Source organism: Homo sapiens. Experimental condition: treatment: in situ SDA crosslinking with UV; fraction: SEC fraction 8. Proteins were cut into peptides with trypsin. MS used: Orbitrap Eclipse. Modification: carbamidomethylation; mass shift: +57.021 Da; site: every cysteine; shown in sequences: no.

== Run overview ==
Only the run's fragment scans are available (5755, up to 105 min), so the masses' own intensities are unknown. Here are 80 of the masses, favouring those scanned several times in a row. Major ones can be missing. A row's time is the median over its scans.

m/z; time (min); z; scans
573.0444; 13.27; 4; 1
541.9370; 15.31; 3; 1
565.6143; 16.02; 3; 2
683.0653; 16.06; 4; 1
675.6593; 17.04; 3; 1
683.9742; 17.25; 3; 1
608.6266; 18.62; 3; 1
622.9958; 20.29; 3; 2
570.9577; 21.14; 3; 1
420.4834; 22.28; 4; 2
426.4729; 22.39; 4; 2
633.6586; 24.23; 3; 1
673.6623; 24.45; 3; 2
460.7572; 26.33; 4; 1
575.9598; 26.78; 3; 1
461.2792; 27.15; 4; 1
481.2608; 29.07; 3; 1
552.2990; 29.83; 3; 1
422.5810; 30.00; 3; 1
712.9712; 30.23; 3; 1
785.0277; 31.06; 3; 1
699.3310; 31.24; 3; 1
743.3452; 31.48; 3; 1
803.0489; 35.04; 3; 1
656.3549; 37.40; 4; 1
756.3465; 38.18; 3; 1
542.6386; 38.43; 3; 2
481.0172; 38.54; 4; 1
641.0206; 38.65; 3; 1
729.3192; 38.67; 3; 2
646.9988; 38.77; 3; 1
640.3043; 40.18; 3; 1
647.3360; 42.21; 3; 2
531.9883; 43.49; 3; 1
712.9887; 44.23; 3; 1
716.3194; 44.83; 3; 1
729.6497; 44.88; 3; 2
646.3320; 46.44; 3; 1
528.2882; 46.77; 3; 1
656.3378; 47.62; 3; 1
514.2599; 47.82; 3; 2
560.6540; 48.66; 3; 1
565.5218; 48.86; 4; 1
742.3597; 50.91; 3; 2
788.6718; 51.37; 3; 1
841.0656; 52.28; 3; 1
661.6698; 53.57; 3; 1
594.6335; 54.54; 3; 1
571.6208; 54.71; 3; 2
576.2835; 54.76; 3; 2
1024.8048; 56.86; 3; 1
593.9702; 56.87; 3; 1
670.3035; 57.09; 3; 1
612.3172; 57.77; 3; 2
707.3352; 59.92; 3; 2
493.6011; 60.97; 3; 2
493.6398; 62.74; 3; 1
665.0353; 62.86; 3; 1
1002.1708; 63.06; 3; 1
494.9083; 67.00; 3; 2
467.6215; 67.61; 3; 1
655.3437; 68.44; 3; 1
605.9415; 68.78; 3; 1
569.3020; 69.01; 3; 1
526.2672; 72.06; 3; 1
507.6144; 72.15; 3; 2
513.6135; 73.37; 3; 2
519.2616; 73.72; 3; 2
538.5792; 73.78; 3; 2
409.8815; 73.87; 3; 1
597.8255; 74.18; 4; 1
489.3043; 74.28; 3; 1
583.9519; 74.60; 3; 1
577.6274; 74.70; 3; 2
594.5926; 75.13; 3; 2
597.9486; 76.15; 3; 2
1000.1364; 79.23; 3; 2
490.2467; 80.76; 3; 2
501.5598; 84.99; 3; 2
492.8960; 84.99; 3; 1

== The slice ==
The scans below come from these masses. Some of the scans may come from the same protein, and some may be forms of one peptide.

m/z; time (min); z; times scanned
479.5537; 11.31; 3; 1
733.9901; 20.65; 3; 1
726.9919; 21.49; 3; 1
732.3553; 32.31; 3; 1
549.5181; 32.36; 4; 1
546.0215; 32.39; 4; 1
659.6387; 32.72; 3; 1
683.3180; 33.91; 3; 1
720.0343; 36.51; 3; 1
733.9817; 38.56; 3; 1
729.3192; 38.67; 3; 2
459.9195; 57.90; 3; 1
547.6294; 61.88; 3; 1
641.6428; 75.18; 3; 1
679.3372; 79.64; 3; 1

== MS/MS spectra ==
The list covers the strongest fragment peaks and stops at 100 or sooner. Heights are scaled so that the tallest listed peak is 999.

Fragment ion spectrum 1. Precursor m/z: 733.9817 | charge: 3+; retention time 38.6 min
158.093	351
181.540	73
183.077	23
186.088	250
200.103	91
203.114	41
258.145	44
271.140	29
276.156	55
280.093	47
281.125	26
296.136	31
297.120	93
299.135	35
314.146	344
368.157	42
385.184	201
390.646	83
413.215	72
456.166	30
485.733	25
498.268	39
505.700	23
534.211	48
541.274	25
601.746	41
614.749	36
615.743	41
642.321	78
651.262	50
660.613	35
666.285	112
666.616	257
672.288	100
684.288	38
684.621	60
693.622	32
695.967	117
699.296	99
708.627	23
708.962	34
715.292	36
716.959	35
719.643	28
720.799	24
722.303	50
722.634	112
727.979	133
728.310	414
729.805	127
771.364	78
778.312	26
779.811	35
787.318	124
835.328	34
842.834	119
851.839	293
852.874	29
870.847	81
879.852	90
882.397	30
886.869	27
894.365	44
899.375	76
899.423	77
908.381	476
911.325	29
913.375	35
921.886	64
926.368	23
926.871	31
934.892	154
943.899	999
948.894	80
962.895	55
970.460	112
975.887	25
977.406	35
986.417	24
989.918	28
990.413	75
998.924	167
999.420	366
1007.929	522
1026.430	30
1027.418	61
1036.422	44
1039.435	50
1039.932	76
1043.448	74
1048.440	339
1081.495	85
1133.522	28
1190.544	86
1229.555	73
Fragment matches:
276.16  y2
413.22  y3
541.27  y4
271.14  y4^2+
642.32  y5
771.36  y6
899.42  y7
970.46  y8
485.73  y8^2+
1133.52  y9
1190.54  y10
787.32  y13^2+
851.84  y14^2+
908.38  y15^2+
943.90  y16^2+
1007.93  y17^2+
672.29  y17^3+
1043.45  y18^2+
695.97  y18^3+
186.09  b2
314.15  b3
385.18  b4
498.27  b5
911.33  b8
962.90  b17^2+
1027.42  b18^2+
258.15  y2-H2O
882.40  y7-NH3
778.31  y13-H2O^2+
842.83  y14-H2O^2+
899.38  y15-H2O^2+
934.89  y16-H2O^2+
998.92  y17-H2O^2+
999.42  y17-NH3^2+
296.14  b3-H2O
297.12  b3-NH3
368.16  b4-NH3
158.09  a2
727.98  precursor-H2O^3+
728.31  precursor-NH3^3+
200.10  internal AQ
Possible identities:
  NAQAIEDMVGYAQETQHEK plus a calcium ion in place of two protons (+37.947 Da), site not determined	fairly confident, 90%
Source protein: 26S proteasome non-ATPase regulatory subunit 1 (PSMD1, Q99460)

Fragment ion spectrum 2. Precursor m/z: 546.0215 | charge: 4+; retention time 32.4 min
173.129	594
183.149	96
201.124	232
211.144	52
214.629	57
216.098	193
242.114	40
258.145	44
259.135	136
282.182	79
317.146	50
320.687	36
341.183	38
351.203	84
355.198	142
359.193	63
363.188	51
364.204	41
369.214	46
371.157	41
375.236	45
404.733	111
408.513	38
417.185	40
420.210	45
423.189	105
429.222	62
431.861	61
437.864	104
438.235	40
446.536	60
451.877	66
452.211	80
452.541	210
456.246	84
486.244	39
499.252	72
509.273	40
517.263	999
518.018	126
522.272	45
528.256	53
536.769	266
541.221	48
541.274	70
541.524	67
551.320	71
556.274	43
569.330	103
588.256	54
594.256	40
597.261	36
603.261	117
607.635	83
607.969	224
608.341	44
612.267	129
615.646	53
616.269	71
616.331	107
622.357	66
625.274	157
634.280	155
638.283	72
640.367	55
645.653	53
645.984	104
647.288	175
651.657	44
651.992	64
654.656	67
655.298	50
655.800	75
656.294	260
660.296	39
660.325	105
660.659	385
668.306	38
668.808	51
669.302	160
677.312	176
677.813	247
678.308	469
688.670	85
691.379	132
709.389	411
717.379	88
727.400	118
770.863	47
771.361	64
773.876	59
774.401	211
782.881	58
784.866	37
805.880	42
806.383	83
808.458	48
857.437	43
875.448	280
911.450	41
Fragment matches: none
Possible identities: unidentified

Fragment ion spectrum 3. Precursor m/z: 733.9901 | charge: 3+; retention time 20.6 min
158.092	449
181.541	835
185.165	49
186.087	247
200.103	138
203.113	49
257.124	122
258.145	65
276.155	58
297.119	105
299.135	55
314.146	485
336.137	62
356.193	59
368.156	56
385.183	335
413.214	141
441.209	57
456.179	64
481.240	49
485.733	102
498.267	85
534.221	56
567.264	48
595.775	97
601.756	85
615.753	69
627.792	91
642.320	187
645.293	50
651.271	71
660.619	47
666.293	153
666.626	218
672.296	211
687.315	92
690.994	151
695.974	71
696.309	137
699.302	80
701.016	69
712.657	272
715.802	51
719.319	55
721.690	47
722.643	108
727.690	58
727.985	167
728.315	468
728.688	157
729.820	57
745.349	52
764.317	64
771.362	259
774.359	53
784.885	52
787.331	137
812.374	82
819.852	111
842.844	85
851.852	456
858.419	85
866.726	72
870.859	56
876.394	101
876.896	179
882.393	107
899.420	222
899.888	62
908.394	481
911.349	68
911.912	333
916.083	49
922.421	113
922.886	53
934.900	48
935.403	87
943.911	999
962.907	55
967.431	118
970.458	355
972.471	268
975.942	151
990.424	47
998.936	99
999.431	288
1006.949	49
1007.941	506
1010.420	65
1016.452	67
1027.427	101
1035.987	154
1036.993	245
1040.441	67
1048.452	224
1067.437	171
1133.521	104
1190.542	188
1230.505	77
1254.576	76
Same precursor as scan 1, but 18 min earlier. A modification may sit on another residue here, which would move the fragments between the two sites. Recurring here: scan 1's y10, y13^2+, y14^2+, y15^2+, y16^2+, y17^2+, y17^3+ and y18^3+.
Fragment matches:
276.16  y2
413.21  y3
642.32  y5
771.36  y6
899.42  y7
970.46  y8
485.73  y8^2+
1133.52  y9
567.26  y9^2+
1190.54  y10
595.78  y10^2+
787.33  y13^2+
851.85  y14^2+
908.39  y15^2+
943.91  y16^2+
1007.94  y17^2+
672.30  y17^3+
695.97  y18^3+
186.09  b2
314.15  b3
385.18  b4
498.27  b5
764.32  b7
911.35  b8
1010.42  b9
1067.44  b10
1230.51  b11
962.91  b17^2+
1027.43  b18^2+
258.15  y2-H2O
882.39  y7-NH3
441.21  y7-H2O^2+
819.85  y14-CH4SO^2+
842.84  y14-H2O^2+
876.39  y15-CH4SO^2+
899.89  y15-NH3^2+
911.91  y16-CH4SO^2+
934.90  y16-H2O^2+
935.40  y16-NH3^2+
975.94  y17-CH4SO^2+
998.94  y17-H2O^2+
999.43  y17-NH3^2+
297.12  b3-NH3
368.16  b4-NH3
481.24  b5-NH3
158.09  a2
712.66  precursor-CH4SO^3+
727.99  precursor-H2O^3+
728.32  precursor-NH3^3+
200.10  internal AQ
696.31  y18^3+ M+1
876.90  y15-CH4SO^2+ M+1
Possible identities:
  NAQAIEDM[+15.9949]VGYAQETQHEK with a sodium ion in place of a proton (+21.982 Da); the site is not settled	fairly confident, 90%
Source protein: 26S proteasome non-ATPase regulatory subunit 1 (PSMD1, Q99460)

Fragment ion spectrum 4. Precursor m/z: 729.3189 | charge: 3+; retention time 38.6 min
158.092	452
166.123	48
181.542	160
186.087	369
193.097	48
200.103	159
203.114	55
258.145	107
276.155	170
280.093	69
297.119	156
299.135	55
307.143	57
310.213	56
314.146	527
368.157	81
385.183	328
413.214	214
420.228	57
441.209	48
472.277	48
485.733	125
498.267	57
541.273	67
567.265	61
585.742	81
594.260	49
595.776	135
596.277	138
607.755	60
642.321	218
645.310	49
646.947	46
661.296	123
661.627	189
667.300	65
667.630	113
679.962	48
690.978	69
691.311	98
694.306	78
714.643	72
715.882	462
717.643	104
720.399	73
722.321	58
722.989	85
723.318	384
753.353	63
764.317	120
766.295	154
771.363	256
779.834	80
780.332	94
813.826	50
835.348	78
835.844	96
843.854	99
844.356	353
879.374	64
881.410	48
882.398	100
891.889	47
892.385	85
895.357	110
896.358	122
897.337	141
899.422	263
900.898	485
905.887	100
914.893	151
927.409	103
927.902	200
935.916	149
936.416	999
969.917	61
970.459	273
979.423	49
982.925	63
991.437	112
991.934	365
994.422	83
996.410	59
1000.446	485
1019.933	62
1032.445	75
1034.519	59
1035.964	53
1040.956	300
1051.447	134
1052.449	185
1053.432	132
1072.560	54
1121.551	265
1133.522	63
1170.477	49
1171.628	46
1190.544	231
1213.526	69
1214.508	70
Against scan 1, this peptide measures about 13.99 Da lighter. Shared peaks include scan 1's y4, y5, y6, y7, y8, y8^2+, y9 and y10. Shifted by that mass: that scan's b8 to 897.34.
Fragment matches:
276.16  y2
413.21  y3
541.27  y4
642.32  y5
771.36  y6
899.42  y7
970.46  y8
485.73  y8^2+
1133.52  y9
567.27  y9^2+
1190.54  y10
595.78  y10^2+
645.31  y11^2+
186.09  b2
314.15  b3
385.18  b4
498.27  b5
766.30  b7
897.34  b8
996.41  b9
1053.43  b10
258.15  y2-H2O
753.35  y6-H2O
881.41  y7-H2O
882.40  y7-NH3
441.21  y7-H2O^2+
835.84  y14-H2O^2+
892.39  y15-H2O^2+
927.90  y16-H2O^2+
991.93  y17-H2O^2+
297.12  b3-NH3
368.16  b4-NH3
158.09  a2
723.32  precursor-H2O^3+
200.10  internal AQ
596.28  y10^2+ M+1
Possible identities:
  NAQAIEDMVGYAQETQHEK, carrying an aluminium ion in place of three protons (+23.958 Da) at an undetermined site	fairly confident, 90%
Source protein: 26S proteasome non-ATPase regulatory subunit 1 (PSMD1, Q99460)

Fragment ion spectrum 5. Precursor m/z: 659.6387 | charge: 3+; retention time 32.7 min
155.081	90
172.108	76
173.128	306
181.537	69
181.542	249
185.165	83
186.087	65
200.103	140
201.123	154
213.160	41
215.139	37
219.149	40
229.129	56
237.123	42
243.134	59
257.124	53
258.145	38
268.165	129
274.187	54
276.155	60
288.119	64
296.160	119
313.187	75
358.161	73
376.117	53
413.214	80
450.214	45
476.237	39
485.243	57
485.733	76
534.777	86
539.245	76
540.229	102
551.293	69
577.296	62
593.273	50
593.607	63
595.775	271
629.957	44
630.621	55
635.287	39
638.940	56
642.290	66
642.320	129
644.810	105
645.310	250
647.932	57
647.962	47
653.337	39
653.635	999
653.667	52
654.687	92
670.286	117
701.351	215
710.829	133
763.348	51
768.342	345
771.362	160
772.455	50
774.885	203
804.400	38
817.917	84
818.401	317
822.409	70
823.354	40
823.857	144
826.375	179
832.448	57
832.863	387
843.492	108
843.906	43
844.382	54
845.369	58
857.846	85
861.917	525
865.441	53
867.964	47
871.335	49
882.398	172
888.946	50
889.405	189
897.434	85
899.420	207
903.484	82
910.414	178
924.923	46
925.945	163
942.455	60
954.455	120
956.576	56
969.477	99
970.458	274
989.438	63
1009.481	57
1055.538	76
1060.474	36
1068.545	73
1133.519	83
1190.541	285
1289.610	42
Relative to scan 4, this peptide measures about 209.04 Da lighter. The peaks in common include scan 4's y6, y7, y8, y8^2+, y9, y10, y10^2+ and y11^2+. Shifted by that mass: scan 4's b10 to 844.38 (b8 here).
Fragment matches:
276.16  y2
413.21  y3
642.32  y5
771.36  y6
899.42  y7
450.21  y7^2+
970.46  y8
485.73  y8^2+
1133.52  y9
1190.54  y10
595.78  y10^2+
1289.61  y11
645.31  y11^2+
710.83  y12^2+
768.34  y13^2+
832.86  y14^2+
889.41  y15^2+
593.27  y15^3+
924.92  y16^2+
200.10  b2
313.19  b3
844.38  b8
258.15  y2-H2O
882.40  y7-NH3
823.86  y14-H2O^2+
296.16  b3-NH3
539.25  b5-H2O
540.23  b5-NH3
670.29  b6-H2O
826.38  b8-H2O
989.44  b9-H2O
1060.47  b10-H2O
172.11  a2
653.64  precursor-H2O^3+
215.14  internal IE-CO
243.13  internal IE
358.16  internal IED
376.12  internal EDM
593.61  y15^3+ M+1
Possible identities:
  QAIEDMVGYAQETQHEK	confident, 99%
Source protein: 26S proteasome non-ATPase regulatory subunit 1 (PSMD1, Q99460)

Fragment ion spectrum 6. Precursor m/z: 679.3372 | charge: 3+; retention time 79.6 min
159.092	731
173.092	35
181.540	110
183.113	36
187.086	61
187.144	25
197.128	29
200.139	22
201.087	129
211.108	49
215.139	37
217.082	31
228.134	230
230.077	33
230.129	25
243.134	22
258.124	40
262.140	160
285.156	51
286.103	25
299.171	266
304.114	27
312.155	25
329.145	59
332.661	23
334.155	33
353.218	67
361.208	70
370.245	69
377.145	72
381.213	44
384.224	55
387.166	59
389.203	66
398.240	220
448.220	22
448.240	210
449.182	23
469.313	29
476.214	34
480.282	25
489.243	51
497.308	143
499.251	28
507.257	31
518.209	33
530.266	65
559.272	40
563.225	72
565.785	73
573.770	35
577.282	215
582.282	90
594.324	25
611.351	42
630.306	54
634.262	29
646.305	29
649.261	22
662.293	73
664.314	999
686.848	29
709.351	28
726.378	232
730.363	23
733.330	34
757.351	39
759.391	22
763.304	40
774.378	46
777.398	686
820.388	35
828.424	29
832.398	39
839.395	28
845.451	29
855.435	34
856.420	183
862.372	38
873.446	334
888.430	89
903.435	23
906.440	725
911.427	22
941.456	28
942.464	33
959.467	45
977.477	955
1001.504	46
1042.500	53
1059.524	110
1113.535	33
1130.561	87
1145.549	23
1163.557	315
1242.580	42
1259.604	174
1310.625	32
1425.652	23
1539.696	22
Fragment matches:
262.14  y2
361.21  y3
448.24  y4
577.28  y5
664.31  y6
332.66  y6^2+
777.40  y7
389.20  y7^2+
906.44  y8
977.48  y9
489.24  y9^2+
1163.56  y10
582.28  y10^2+
1310.63  y11
1425.65  y12
1539.70  y13
228.13  b2
299.17  b3
398.24  b4
497.31  b5
611.35  b6
726.38  b7
873.45  b8
1059.52  b9
1130.56  b10
1259.60  b11
559.27  y5-H2O
646.31  y6-H2O
759.39  y7-H2O
888.43  y8-H2O
959.47  y9-H2O
1145.55  y10-H2O
573.77  y10-NH3^2+
211.11  b2-NH3
381.21  b4-NH3
480.28  b5-NH3
594.32  b6-NH3
709.35  b7-NH3
855.44  b8-H2O
856.42  b8-NH3
1042.50  b9-NH3
1113.54  b10-NH3
1242.58  b11-NH3
200.14  a2
370.25  a4
469.31  a5
845.45  a8
173.09  internal AE-CO
201.09  internal AE
215.14  internal EI-CO
217.08  internal SE
230.08  internal ND
230.13  internal WA-CO
243.13  internal EI
258.12  internal WA
285.16  internal NAV
286.10  internal SES-H2O
304.11  internal SES
329.15  internal VND
334.16  internal FW
377.15  internal NDF
384.22  internal NAVV
387.17  internal WAE
449.18  internal DFW
476.21  internal VNDF
563.23  internal NDFW
159.09  Imm-W
Possible identities:
  LNAVVNDFWAEISESVDK	confident, 99%
Source protein: 26S proteasome non-ATPase regulatory subunit 1 (PSMD1, Q99460)

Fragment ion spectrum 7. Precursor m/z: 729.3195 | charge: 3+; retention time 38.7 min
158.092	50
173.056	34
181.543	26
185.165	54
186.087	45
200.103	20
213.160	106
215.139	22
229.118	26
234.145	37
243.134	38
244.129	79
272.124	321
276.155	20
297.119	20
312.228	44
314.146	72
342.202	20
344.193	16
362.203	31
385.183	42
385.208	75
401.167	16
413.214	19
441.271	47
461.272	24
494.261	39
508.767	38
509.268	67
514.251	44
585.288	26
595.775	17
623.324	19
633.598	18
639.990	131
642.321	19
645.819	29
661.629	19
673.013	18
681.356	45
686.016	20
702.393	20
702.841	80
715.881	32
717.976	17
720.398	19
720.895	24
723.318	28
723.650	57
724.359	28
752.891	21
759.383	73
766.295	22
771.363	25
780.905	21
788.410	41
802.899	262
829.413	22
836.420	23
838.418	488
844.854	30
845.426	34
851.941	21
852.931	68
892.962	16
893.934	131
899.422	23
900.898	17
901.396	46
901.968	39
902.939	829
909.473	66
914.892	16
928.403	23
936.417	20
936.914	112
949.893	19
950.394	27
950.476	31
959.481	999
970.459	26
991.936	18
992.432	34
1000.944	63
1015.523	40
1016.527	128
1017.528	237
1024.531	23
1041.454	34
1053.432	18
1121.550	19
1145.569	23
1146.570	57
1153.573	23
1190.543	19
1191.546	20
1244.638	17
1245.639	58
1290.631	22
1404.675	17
Fragment matches:
276.16  y2
413.21  y3
642.32  y5
771.36  y6
899.42  y7
970.46  y8
1190.54  y10
595.78  y10^2+
186.09  b2
314.15  b3
385.18  b4
766.30  b7
1053.43  b10
991.94  y17-H2O^2+
297.12  b3-NH3
158.09  a2
723.32  precursor-H2O^3+
723.65  precursor-H2O^3+ M+1
992.43  y17-H2O^2+ M+1
1191.55  y10 M+1
Possible identities:
  NAQAIEDMVGYAQETQHEK and an aluminium ion in place of three protons (+23.958 Da), position not fixed by the fragments	tentative, 40%
Source protein: 26S proteasome non-ATPase regulatory subunit 1 (PSMD1, Q99460), if the peptide is right

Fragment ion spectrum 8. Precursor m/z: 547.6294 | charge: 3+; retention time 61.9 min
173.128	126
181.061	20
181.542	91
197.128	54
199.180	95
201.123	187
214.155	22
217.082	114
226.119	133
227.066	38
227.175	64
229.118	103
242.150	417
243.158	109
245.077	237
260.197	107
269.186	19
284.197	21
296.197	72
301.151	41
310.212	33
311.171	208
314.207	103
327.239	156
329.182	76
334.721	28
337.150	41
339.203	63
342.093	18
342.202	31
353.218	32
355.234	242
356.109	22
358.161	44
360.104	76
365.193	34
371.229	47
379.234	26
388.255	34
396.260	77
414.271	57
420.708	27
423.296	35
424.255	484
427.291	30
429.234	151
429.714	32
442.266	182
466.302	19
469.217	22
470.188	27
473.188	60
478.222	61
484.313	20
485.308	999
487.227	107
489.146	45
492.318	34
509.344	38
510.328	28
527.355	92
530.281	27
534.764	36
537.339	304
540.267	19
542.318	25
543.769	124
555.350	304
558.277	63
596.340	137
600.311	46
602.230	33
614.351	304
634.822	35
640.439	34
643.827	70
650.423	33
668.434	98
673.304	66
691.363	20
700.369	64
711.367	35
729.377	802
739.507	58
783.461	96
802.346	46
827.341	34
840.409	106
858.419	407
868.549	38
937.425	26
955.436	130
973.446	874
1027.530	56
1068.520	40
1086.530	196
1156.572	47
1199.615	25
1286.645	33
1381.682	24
Fragment matches:
260.20  y2
388.26  y3
485.31  y4
243.16  y4^2+
614.35  y5
729.38  y6
365.19  y6^2+
858.42  y7
429.71  y7^2+
973.45  y8
487.23  y8^2+
1086.53  y9
543.77  y9^2+
1199.62  y10
600.31  y10^2+
1286.65  y11
643.83  y11^2+
700.37  y12^2+
242.15  b3
355.23  b4
442.27  b5
555.35  b6
668.43  b7
783.46  b8
1027.53  b10
1156.57  b11
1381.68  b13
371.23  y3-NH3
596.34  y5-H2O
711.37  y6-H2O
840.41  y7-H2O
420.71  y7-H2O^2+
955.44  y8-H2O
478.22  y8-H2O^2+
1068.52  y9-H2O
534.76  y9-H2O^2+
634.82  y11-H2O^2+
691.36  y12-H2O^2+
424.26  b5-H2O
537.34  b6-H2O
650.42  b7-H2O
214.16  a3
327.24  a4
414.27  a5
527.36  a6
640.44  a7
173.13  internal IS-CO
199.18  internal II-CO
201.12  internal IS
217.08  internal DE-CO
226.12  internal PQ
227.07  internal DE-H2O
227.18  internal II
229.12  internal LD
245.08  internal DE
284.20  internal GII
296.20  internal IIS-H2O
314.21  internal IIS
339.20  internal PQL
342.09  internal DED-H2O
342.20  internal LLD
358.16  internal LDE
360.10  internal DED
427.29  internal IISL
429.23  internal SLLD
470.19  internal DEPQ
473.19  internal LDED
489.15  internal DEDE
Possible identities:
  AGIISLLDEDEPQLK	confident, 99%
Source protein: 26S proteasome non-ATPase regulatory subunit 1 (PSMD1, Q99460)

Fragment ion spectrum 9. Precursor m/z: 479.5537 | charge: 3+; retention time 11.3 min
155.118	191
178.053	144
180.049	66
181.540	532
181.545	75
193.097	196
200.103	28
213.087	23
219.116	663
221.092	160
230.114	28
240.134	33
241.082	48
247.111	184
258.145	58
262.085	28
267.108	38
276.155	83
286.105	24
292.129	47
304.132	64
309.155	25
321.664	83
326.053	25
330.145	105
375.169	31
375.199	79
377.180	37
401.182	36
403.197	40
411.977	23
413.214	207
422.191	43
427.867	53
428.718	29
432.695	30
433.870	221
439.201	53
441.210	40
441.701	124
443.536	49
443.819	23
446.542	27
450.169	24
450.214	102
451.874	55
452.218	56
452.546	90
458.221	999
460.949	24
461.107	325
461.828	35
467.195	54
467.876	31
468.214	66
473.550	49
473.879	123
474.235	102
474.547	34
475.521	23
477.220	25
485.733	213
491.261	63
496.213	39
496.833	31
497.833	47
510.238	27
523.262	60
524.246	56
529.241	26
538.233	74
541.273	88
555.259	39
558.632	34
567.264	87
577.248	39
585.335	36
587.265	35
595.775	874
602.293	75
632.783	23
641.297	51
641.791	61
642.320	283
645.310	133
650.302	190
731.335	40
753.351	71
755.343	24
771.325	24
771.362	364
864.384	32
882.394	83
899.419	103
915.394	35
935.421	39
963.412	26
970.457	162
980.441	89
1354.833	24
Relative to scan 5, the neutral mass is about 540.25 Da lighter. Shared peaks include scan 5's y5, y6, y7, y7^2+, y8, y8^2+, y10^2+ and y11^2+. Moved by the same mass: scan 5's b8 to 304.13 (b3 here).
Fragment matches:
276.16  y2
413.21  y3
541.27  y4
642.32  y5
321.66  y5^2+
771.36  y6
899.42  y7
450.21  y7^2+
970.46  y8
485.73  y8^2+
567.26  y9^2+
595.78  y10^2+
645.31  y11^2+
247.11  b2
304.13  b3
467.20  b4
538.23  b5
258.15  y2-H2O
523.26  y4-H2O
524.25  y4-NH3
753.35  y6-H2O
377.18  y6-H2O^2+
882.39  y7-NH3
441.21  y7-H2O^2+
441.70  y7-NH3^2+
477.22  y8-NH3^2+
587.27  y10-NH3^2+
240.13  b3-CH4SO
403.20  b4-CH4SO
474.24  b5-CH4SO
602.29  b6-CH4SO
731.34  b7-CH4SO
219.12  a2
439.20  a4
510.24  a5
458.22  precursor-CH4SO^3+
473.55  precursor-H2O^3+
473.88  precursor-NH3^3+
193.10  internal GY-CO
200.10  internal AQ
221.09  internal GY
230.11  internal TQ
267.11  internal HE
292.13  internal GYA
496.21  internal ETQH
Possible identities:
  M[+15.9949]VGYAQETQHEK	confident, 99%
Source protein: 26S proteasome non-ATPase regulatory subunit 1 (PSMD1, Q99460)

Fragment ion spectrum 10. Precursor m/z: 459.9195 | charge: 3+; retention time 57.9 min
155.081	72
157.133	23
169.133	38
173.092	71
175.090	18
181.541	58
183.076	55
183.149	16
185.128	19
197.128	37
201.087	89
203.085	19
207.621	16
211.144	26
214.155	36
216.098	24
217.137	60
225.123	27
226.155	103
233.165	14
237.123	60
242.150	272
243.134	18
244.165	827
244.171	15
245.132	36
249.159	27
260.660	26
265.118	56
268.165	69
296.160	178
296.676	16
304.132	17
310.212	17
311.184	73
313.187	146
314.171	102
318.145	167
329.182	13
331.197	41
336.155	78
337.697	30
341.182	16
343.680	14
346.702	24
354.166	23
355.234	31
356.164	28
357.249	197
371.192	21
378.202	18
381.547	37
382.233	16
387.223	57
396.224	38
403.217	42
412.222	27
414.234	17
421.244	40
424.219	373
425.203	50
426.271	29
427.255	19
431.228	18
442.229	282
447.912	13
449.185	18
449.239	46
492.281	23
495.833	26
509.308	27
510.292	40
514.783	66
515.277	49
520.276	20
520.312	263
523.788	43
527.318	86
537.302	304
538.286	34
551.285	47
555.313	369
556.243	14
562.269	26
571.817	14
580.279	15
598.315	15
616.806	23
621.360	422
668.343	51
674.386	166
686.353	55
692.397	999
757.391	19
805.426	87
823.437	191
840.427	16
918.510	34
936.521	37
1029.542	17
Fragment matches:
244.17  y2
357.25  y3
520.31  y4
260.66  y4^2+
621.36  y5
311.18  y5^2+
692.40  y6
346.70  y6^2+
823.44  y7
412.22  y7^2+
936.52  y8
201.09  b2
314.17  b3
442.23  b4
555.31  b5
686.35  b6
757.39  b7
226.16  y2-H2O
674.39  y6-H2O
337.70  y6-H2O^2+
805.43  y7-H2O
403.22  y7-H2O^2+
918.51  y8-H2O
523.79  y9-H2O^2+
183.08  b2-H2O
296.16  b3-H2O
424.22  b4-H2O
425.20  b4-NH3
537.30  b5-H2O
538.29  b5-NH3
668.34  b6-H2O
840.43  b8-H2O
173.09  a2
414.23  a4
527.32  a5
157.13  internal AL-CO
175.09  internal MA-CO
183.15  internal LP-CO
185.13  internal AL
203.09  internal MA
211.14  internal LP
214.16  internal LQ-CO
217.14  internal LM-CO
237.12  internal TY-CO
242.15  internal LQ
245.13  internal LM
265.12  internal TY
304.13  internal MAT
313.19  internal ALQ
318.15  internal ATY-H2O
336.16  internal ATY
355.23  internal LQL
378.20  internal TYL
426.27  internal ALQL
449.24  internal ATYL
Possible identities:
  EALQLMATYLPK	confident, 99%
Source protein: 26S proteasome non-ATPase regulatory subunit 1 (PSMD1, Q99460)

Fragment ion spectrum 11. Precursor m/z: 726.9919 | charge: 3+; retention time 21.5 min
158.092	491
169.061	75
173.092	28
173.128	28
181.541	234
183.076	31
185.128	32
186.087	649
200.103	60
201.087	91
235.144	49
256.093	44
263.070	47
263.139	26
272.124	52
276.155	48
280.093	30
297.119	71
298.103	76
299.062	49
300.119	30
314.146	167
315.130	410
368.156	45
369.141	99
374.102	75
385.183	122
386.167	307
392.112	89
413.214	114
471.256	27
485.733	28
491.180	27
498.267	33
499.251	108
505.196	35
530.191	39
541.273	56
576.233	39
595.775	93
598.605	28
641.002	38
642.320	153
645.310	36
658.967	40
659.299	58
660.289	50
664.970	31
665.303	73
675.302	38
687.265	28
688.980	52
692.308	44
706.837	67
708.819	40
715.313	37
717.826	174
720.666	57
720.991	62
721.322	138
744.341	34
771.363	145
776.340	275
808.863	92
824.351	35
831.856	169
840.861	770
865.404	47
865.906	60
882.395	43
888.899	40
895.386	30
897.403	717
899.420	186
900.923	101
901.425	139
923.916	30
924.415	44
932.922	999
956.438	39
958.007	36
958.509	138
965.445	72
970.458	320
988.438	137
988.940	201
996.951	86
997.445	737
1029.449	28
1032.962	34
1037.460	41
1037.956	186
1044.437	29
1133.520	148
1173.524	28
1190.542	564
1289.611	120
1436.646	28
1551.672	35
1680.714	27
Compared with scan 3, the neutral mass is about 20.99 Da lighter. Shared peaks include scan 3's y5, y6, y7, y8, y8^2+, y9, y10 and y10^2+. Shifted by that mass, divided by the ion's charge: that scan's y17^2+ to 997.45, y17^3+ to 665.30, y18^3+ to 688.98.
Fragment matches:
276.16  y2
413.21  y3
541.27  y4
642.32  y5
771.36  y6
899.42  y7
970.46  y8
485.73  y8^2+
1133.52  y9
1190.54  y10
595.78  y10^2+
1289.61  y11
645.31  y11^2+
1436.65  y12
1551.67  y13
776.34  y13^2+
1680.71  y14
840.86  y14^2+
897.40  y15^2+
932.92  y16^2+
997.45  y17^2+
665.30  y17^3+
1032.96  y18^2+
688.98  y18^3+
186.09  b2
315.13  b3
386.17  b4
499.25  b5
882.40  y7-NH3
1173.52  y10-NH3
744.34  y13-CH4SO^2+
808.86  y14-CH4SO^2+
831.86  y14-H2O^2+
865.40  y15-CH4SO^2+
900.92  y16-CH4SO^2+
923.92  y16-H2O^2+
924.42  y16-NH3^2+
965.45  y17-CH4SO^2+
988.44  y17-H2O^2+
988.94  y17-NH3^2+
169.06  b2-NH3
297.12  b3-H2O
298.10  b3-NH3
368.16  b4-H2O
369.14  b4-NH3
158.09  a2
471.26  a5
720.99  precursor-H2O^3+
721.32  precursor-NH3^3+
173.09  internal AQ[+0.9840]-CO
185.13  internal AI
200.10  internal AQ
201.09  internal AQ[+0.9840]
263.07  internal DM[+15.9949]
272.12  internal AQ[+0.9840]A
374.10  internal EDM[+15.9949]-H2O
392.11  internal EDM[+15.9949]
491.18  internal EDM[+15.9949]V
505.20  internal IEDM[+15.9949]
865.91  y15-CH4SO^2+ M+1
901.43  y16-CH4SO^2+ M+1
Possible identities:
  NAQ[+0.9840]AIEDM[+15.9949]VGYAQETQHEK	confident, 99%
Source protein: 26S proteasome non-ATPase regulatory subunit 1 (PSMD1, Q99460)

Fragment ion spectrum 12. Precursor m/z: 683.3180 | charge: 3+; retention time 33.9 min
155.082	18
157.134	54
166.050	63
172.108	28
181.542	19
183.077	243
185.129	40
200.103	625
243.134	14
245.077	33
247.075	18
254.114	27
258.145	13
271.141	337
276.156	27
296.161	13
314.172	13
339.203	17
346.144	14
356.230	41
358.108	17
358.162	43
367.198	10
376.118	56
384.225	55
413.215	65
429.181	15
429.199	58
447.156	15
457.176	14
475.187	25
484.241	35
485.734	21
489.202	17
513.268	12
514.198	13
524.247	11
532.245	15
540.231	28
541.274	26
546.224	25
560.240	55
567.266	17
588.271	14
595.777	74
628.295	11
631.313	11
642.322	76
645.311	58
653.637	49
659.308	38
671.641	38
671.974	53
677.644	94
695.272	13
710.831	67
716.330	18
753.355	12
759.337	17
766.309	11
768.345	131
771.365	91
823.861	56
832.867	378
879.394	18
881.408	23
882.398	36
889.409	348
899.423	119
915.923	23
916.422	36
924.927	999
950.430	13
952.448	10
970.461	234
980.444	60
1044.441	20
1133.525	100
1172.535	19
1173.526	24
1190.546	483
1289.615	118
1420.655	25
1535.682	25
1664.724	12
Against scan 5, the neutral mass is about 71.04 Da heavier. The peaks in common include that scan's y10^2+, y11, y11^2+, y12^2+, y13^2+, y14^2+, y15^2+ and y16^2+. Shifted by that mass: that scan's b2 to 271.14 (b3 here), b3 to 384.23 (b4 here).
Fragment matches:
276.16  y2
413.22  y3
541.27  y4
642.32  y5
771.37  y6
899.42  y7
970.46  y8
485.73  y8^2+
1133.53  y9
567.27  y9^2+
1190.55  y10
595.78  y10^2+
1289.62  y11
645.31  y11^2+
1420.66  y12
710.83  y12^2+
1535.68  y13
768.35  y13^2+
1664.72  y14
832.87  y14^2+
889.41  y15^2+
924.93  y16^2+
200.10  b2
271.14  b3
384.23  b4
513.27  b5
628.30  b6
759.34  b7
258.15  y2-H2O
524.25  y4-NH3
753.36  y6-H2O
881.41  y7-H2O
882.40  y7-NH3
952.45  y8-H2O
1172.54  y10-H2O
1173.53  y10-NH3
823.86  y14-H2O^2+
915.92  y16-H2O^2+
916.42  y16-NH3^2+
980.44  y17-NH3^2+
183.08  b2-NH3
254.11  b3-NH3
367.20  b4-NH3
172.11  a2
356.23  a4
677.64  precursor-NH3^3+
157.13  internal AI-CO
185.13  internal AI
243.13  internal IE
245.08  internal ED
247.08  internal DM
296.16  internal AIE-H2O
314.17  internal AIE
346.14  internal DMV
358.11  internal EDM-H2O
358.16  internal IED
376.12  internal EDM
429.20  internal AIED
475.19  internal EDMV
489.20  internal IEDM
Possible identities:
  AQAIEDMVGYAQETQHEK	confident, 99%
Source protein: 26S proteasome non-ATPase regulatory subunit 1 (PSMD1, Q99460)

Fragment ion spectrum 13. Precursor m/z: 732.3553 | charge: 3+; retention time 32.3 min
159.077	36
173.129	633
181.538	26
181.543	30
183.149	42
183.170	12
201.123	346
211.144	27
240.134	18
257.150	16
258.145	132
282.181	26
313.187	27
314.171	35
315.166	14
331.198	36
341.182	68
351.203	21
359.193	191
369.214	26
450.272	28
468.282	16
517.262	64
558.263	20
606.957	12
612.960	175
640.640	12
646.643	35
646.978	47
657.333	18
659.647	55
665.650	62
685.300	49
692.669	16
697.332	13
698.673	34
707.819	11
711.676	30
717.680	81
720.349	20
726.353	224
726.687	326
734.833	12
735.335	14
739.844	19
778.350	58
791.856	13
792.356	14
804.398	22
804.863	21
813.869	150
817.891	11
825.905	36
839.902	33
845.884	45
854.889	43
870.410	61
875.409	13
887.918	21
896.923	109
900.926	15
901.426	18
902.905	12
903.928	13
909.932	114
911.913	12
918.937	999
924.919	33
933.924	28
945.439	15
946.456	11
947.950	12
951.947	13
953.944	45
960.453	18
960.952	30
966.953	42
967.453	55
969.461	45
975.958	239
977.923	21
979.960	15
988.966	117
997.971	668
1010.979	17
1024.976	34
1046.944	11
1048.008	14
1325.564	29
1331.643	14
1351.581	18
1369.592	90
Fragment matches:
1369.59  y14
685.30  y14^2+
734.83  y15^2+
778.35  y16^2+
813.87  y17^2+
870.41  y18^2+
918.94  y19^2+
969.46  y20^2+
646.64  y20^3+
997.97  y21^2+
665.65  y21^3+
698.67  y22^3+
201.12  b2
258.15  b3
359.19  b4
1351.58  y14-H2O
804.86  y17-H2O^2+
909.93  y19-H2O^2+
960.45  y20-H2O^2+
960.95  y20-NH3^2+
988.97  y21-H2O^2+
240.13  b3-H2O
341.18  b4-H2O
173.13  a2
331.20  a4
726.35  precursor-H2O^3+
726.69  precursor-NH3^3+
159.08  internal GT
183.15  internal PI-CO
211.14  internal PI
282.18  internal PIA
369.21  internal GTPI
468.28  internal PIASV
646.98  y20^3+ M+1
735.34  y15^2+ M+1
Possible identities:
  TVGTPIASVPGSTNTGTVPGSEK with a calcium ion in place of two protons (+37.947 Da) (unlocalised)	tentative, 40%
Source protein: 26S proteasome non-ATPase regulatory subunit 1 (PSMD1, Q99460), if the peptide is right

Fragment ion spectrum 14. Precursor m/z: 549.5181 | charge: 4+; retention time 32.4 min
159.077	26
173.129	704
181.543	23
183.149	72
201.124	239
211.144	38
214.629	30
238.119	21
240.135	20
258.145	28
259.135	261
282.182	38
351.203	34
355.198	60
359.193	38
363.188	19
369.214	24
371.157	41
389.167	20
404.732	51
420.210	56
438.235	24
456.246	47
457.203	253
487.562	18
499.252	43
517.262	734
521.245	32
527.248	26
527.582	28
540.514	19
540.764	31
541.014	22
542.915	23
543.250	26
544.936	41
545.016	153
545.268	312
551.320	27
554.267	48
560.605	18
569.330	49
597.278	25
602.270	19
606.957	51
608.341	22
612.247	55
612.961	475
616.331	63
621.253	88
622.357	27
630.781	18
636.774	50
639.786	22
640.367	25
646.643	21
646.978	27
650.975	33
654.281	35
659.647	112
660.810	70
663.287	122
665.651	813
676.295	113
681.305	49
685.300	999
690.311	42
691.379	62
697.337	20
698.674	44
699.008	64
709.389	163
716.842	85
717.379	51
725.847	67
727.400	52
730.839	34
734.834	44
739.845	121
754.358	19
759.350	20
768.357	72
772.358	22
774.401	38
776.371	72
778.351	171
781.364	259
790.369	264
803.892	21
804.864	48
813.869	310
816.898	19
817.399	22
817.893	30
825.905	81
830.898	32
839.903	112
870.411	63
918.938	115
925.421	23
Fragment matches: none
Possible identities: unidentified

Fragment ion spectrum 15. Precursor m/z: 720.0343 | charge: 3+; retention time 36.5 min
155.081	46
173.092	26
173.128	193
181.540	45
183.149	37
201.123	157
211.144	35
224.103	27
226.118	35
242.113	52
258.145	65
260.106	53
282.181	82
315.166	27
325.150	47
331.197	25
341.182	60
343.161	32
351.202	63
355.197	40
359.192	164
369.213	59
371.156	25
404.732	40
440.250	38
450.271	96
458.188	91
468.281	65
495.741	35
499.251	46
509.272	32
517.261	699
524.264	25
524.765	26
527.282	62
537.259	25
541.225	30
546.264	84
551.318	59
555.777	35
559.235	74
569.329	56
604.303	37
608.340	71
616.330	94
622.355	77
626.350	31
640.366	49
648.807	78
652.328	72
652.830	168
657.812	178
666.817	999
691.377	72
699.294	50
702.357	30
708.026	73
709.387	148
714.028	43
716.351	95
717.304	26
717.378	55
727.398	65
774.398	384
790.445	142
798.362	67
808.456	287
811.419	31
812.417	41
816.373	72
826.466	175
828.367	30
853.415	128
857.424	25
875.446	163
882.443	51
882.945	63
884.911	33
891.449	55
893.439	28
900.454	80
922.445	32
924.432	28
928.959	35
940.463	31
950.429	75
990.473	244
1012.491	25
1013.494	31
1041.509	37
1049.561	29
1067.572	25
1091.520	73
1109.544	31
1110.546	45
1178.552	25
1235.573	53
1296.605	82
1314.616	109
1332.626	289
Fragment matches:
517.26  y5
616.33  y6
717.38  y7
774.40  y8
875.45  y9
990.47  y10
495.74  y10^2+
1091.52  y11
546.26  y11^2+
1178.55  y12
1235.57  y13
1332.63  y14
666.82  y14^2+
716.35  y15^2+
900.45  y19^2+
201.12  b2
258.15  b3
359.19  b4
569.33  b6
640.37  b7
727.40  b8
826.47  b9
1067.57  b12
173.09  y3-H2O^2+
499.25  y5-H2O
537.26  y11-H2O^2+
1314.62  y14-H2O
657.81  y14-H2O^2+
891.45  y19-H2O^2+
341.18  b4-H2O
551.32  b6-H2O
622.36  b7-H2O
709.39  b8-H2O
808.46  b9-H2O
1049.56  b12-H2O
173.13  a2
331.20  a4
714.03  precursor-H2O^3+
155.08  internal PG
183.15  internal PI-CO
211.14  internal PI
224.10  internal PGS-H2O
242.11  internal PGS
282.18  internal PIA
343.16  internal PGST
355.20  internal VGTP
369.21  internal GTPI
371.16  internal PGSE
458.19  internal PGSTN[+0.9840]
468.28  internal PIASV
559.24  internal PGSTN[+0.9840]T
Possible identities:
  TVGTPIASVPGSTN[+0.9840]TGTVPGSEK	confident, 99%
Source protein: 26S proteasome non-ATPase regulatory subunit 1 (PSMD1, Q99460)

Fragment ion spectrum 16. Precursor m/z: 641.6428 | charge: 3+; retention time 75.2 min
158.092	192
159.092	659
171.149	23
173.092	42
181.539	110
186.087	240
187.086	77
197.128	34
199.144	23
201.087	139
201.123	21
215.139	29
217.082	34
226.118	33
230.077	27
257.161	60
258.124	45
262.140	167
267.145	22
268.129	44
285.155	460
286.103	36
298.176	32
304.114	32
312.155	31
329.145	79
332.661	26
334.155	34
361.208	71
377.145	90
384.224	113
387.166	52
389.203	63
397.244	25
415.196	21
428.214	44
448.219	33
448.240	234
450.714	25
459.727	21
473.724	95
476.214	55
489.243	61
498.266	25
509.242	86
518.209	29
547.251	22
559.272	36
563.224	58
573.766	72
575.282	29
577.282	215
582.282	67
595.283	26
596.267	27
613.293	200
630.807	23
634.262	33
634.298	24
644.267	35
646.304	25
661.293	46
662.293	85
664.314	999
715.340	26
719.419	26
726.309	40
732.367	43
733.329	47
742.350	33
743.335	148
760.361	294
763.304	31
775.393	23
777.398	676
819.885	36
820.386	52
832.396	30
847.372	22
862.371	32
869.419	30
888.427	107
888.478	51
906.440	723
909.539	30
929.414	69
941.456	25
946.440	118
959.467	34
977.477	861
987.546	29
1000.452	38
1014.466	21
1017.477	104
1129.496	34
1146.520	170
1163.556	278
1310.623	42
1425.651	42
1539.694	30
Compared with scan 6, the neutral mass is about 113.08 Da lighter. Recurring here: scan 6's y8, y9, y9^2+, y10, y10^2+, y11, y12 and y13. Shifted by that mass: that scan's b3 to 186.09 (b2 here), b4 to 285.16 (b3 here), b5 to 384.22 (b4 here), b6 to 498.27 (b5 here), b7 to 613.29 (b6 here).
Fragment matches:
262.14  y2
361.21  y3
448.24  y4
577.28  y5
664.31  y6
332.66  y6^2+
777.40  y7
389.20  y7^2+
906.44  y8
977.48  y9
489.24  y9^2+
1163.56  y10
582.28  y10^2+
1310.62  y11
1425.65  y12
1539.69  y13
819.89  y14^2+
869.42  y15^2+
186.09  b2
285.16  b3
384.22  b4
498.27  b5
613.29  b6
760.36  b7
946.44  b8
1017.48  b9
1146.52  b10
559.27  y5-H2O
646.30  y6-H2O
888.43  y8-H2O
959.47  y9-H2O
573.77  y10-NH3^2+
267.15  b3-H2O
268.13  b3-NH3
595.28  b6-H2O
596.27  b6-NH3
742.35  b7-H2O
743.34  b7-NH3
929.41  b8-NH3
1000.45  b9-NH3
1129.50  b10-NH3
158.09  a2
257.16  a3
732.37  a7
171.15  internal VV-CO
173.09  internal AE-CO
199.14  internal VV
201.09  internal AE
201.12  internal IS
217.08  internal SE
230.08  internal ND
258.12  internal WA
286.10  internal SES-H2O
304.11  internal SES
329.15  internal VND
334.16  internal FW
377.15  internal NDF
387.17  internal WAE
428.21  internal VVND
476.21  internal VNDF
563.22  internal NDFW
159.09  Imm-W
820.39  y14^2+ M+1
Possible identities:
  NAVVNDFWAEISESVDK	confident, 99%
Source protein: 26S proteasome non-ATPase regulatory subunit 1 (PSMD1, Q99460)

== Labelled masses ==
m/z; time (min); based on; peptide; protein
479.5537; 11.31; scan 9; M[+15.9949]VGYAQETQHEK; PSMD1
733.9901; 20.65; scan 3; NAQAIEDM[+15.9949]VGYAQETQHEK and a sodium ion in place of a proton (+21.982 Da), position not fixed by the fragments; PSMD1
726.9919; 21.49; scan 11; NAQ[+0.9840]AIEDM[+15.9949]VGYAQETQHEK; PSMD1
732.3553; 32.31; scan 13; TVGTPIASVPGSTNTGTVPGSEK, carrying a calcium ion in place of two protons (+37.947 Da) at an undetermined site (only a guess); PSMD1, if the peptide is right
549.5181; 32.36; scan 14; not assigned; -
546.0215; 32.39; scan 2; not assigned; -
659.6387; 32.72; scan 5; QAIEDMVGYAQETQHEK; PSMD1
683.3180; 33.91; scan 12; AQAIEDMVGYAQETQHEK; PSMD1
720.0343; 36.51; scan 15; TVGTPIASVPGSTN[+0.9840]TGTVPGSEK; PSMD1
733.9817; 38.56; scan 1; NAQAIEDMVGYAQETQHEK plus a calcium ion in place of two protons (+37.947 Da), site not determined; PSMD1
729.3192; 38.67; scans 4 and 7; NAQAIEDMVGYAQETQHEK and an aluminium ion in place of three protons (+23.958 Da), position not fixed by the fragments; PSMD1
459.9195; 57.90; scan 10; EALQLMATYLPK; PSMD1
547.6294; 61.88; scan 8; AGIISLLDEDEPQLK; PSMD1
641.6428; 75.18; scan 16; NAVVNDFWAEISESVDK; PSMD1
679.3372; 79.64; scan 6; LNAVVNDFWAEISESVDK; PSMD1

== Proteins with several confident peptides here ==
- Scans 1, 3, 4, 5, 6, 8, 9, 10, 11, 12, 15 and 16: 9 peptides of 26S proteasome non-ATPase regulatory subunit 1 (PSMD1, Q99460). These scans cover residues 6-20, 27-44, 270-292, 418-429 and 525-543 of its 953 residues. Scans 7 and 13 may belong here too.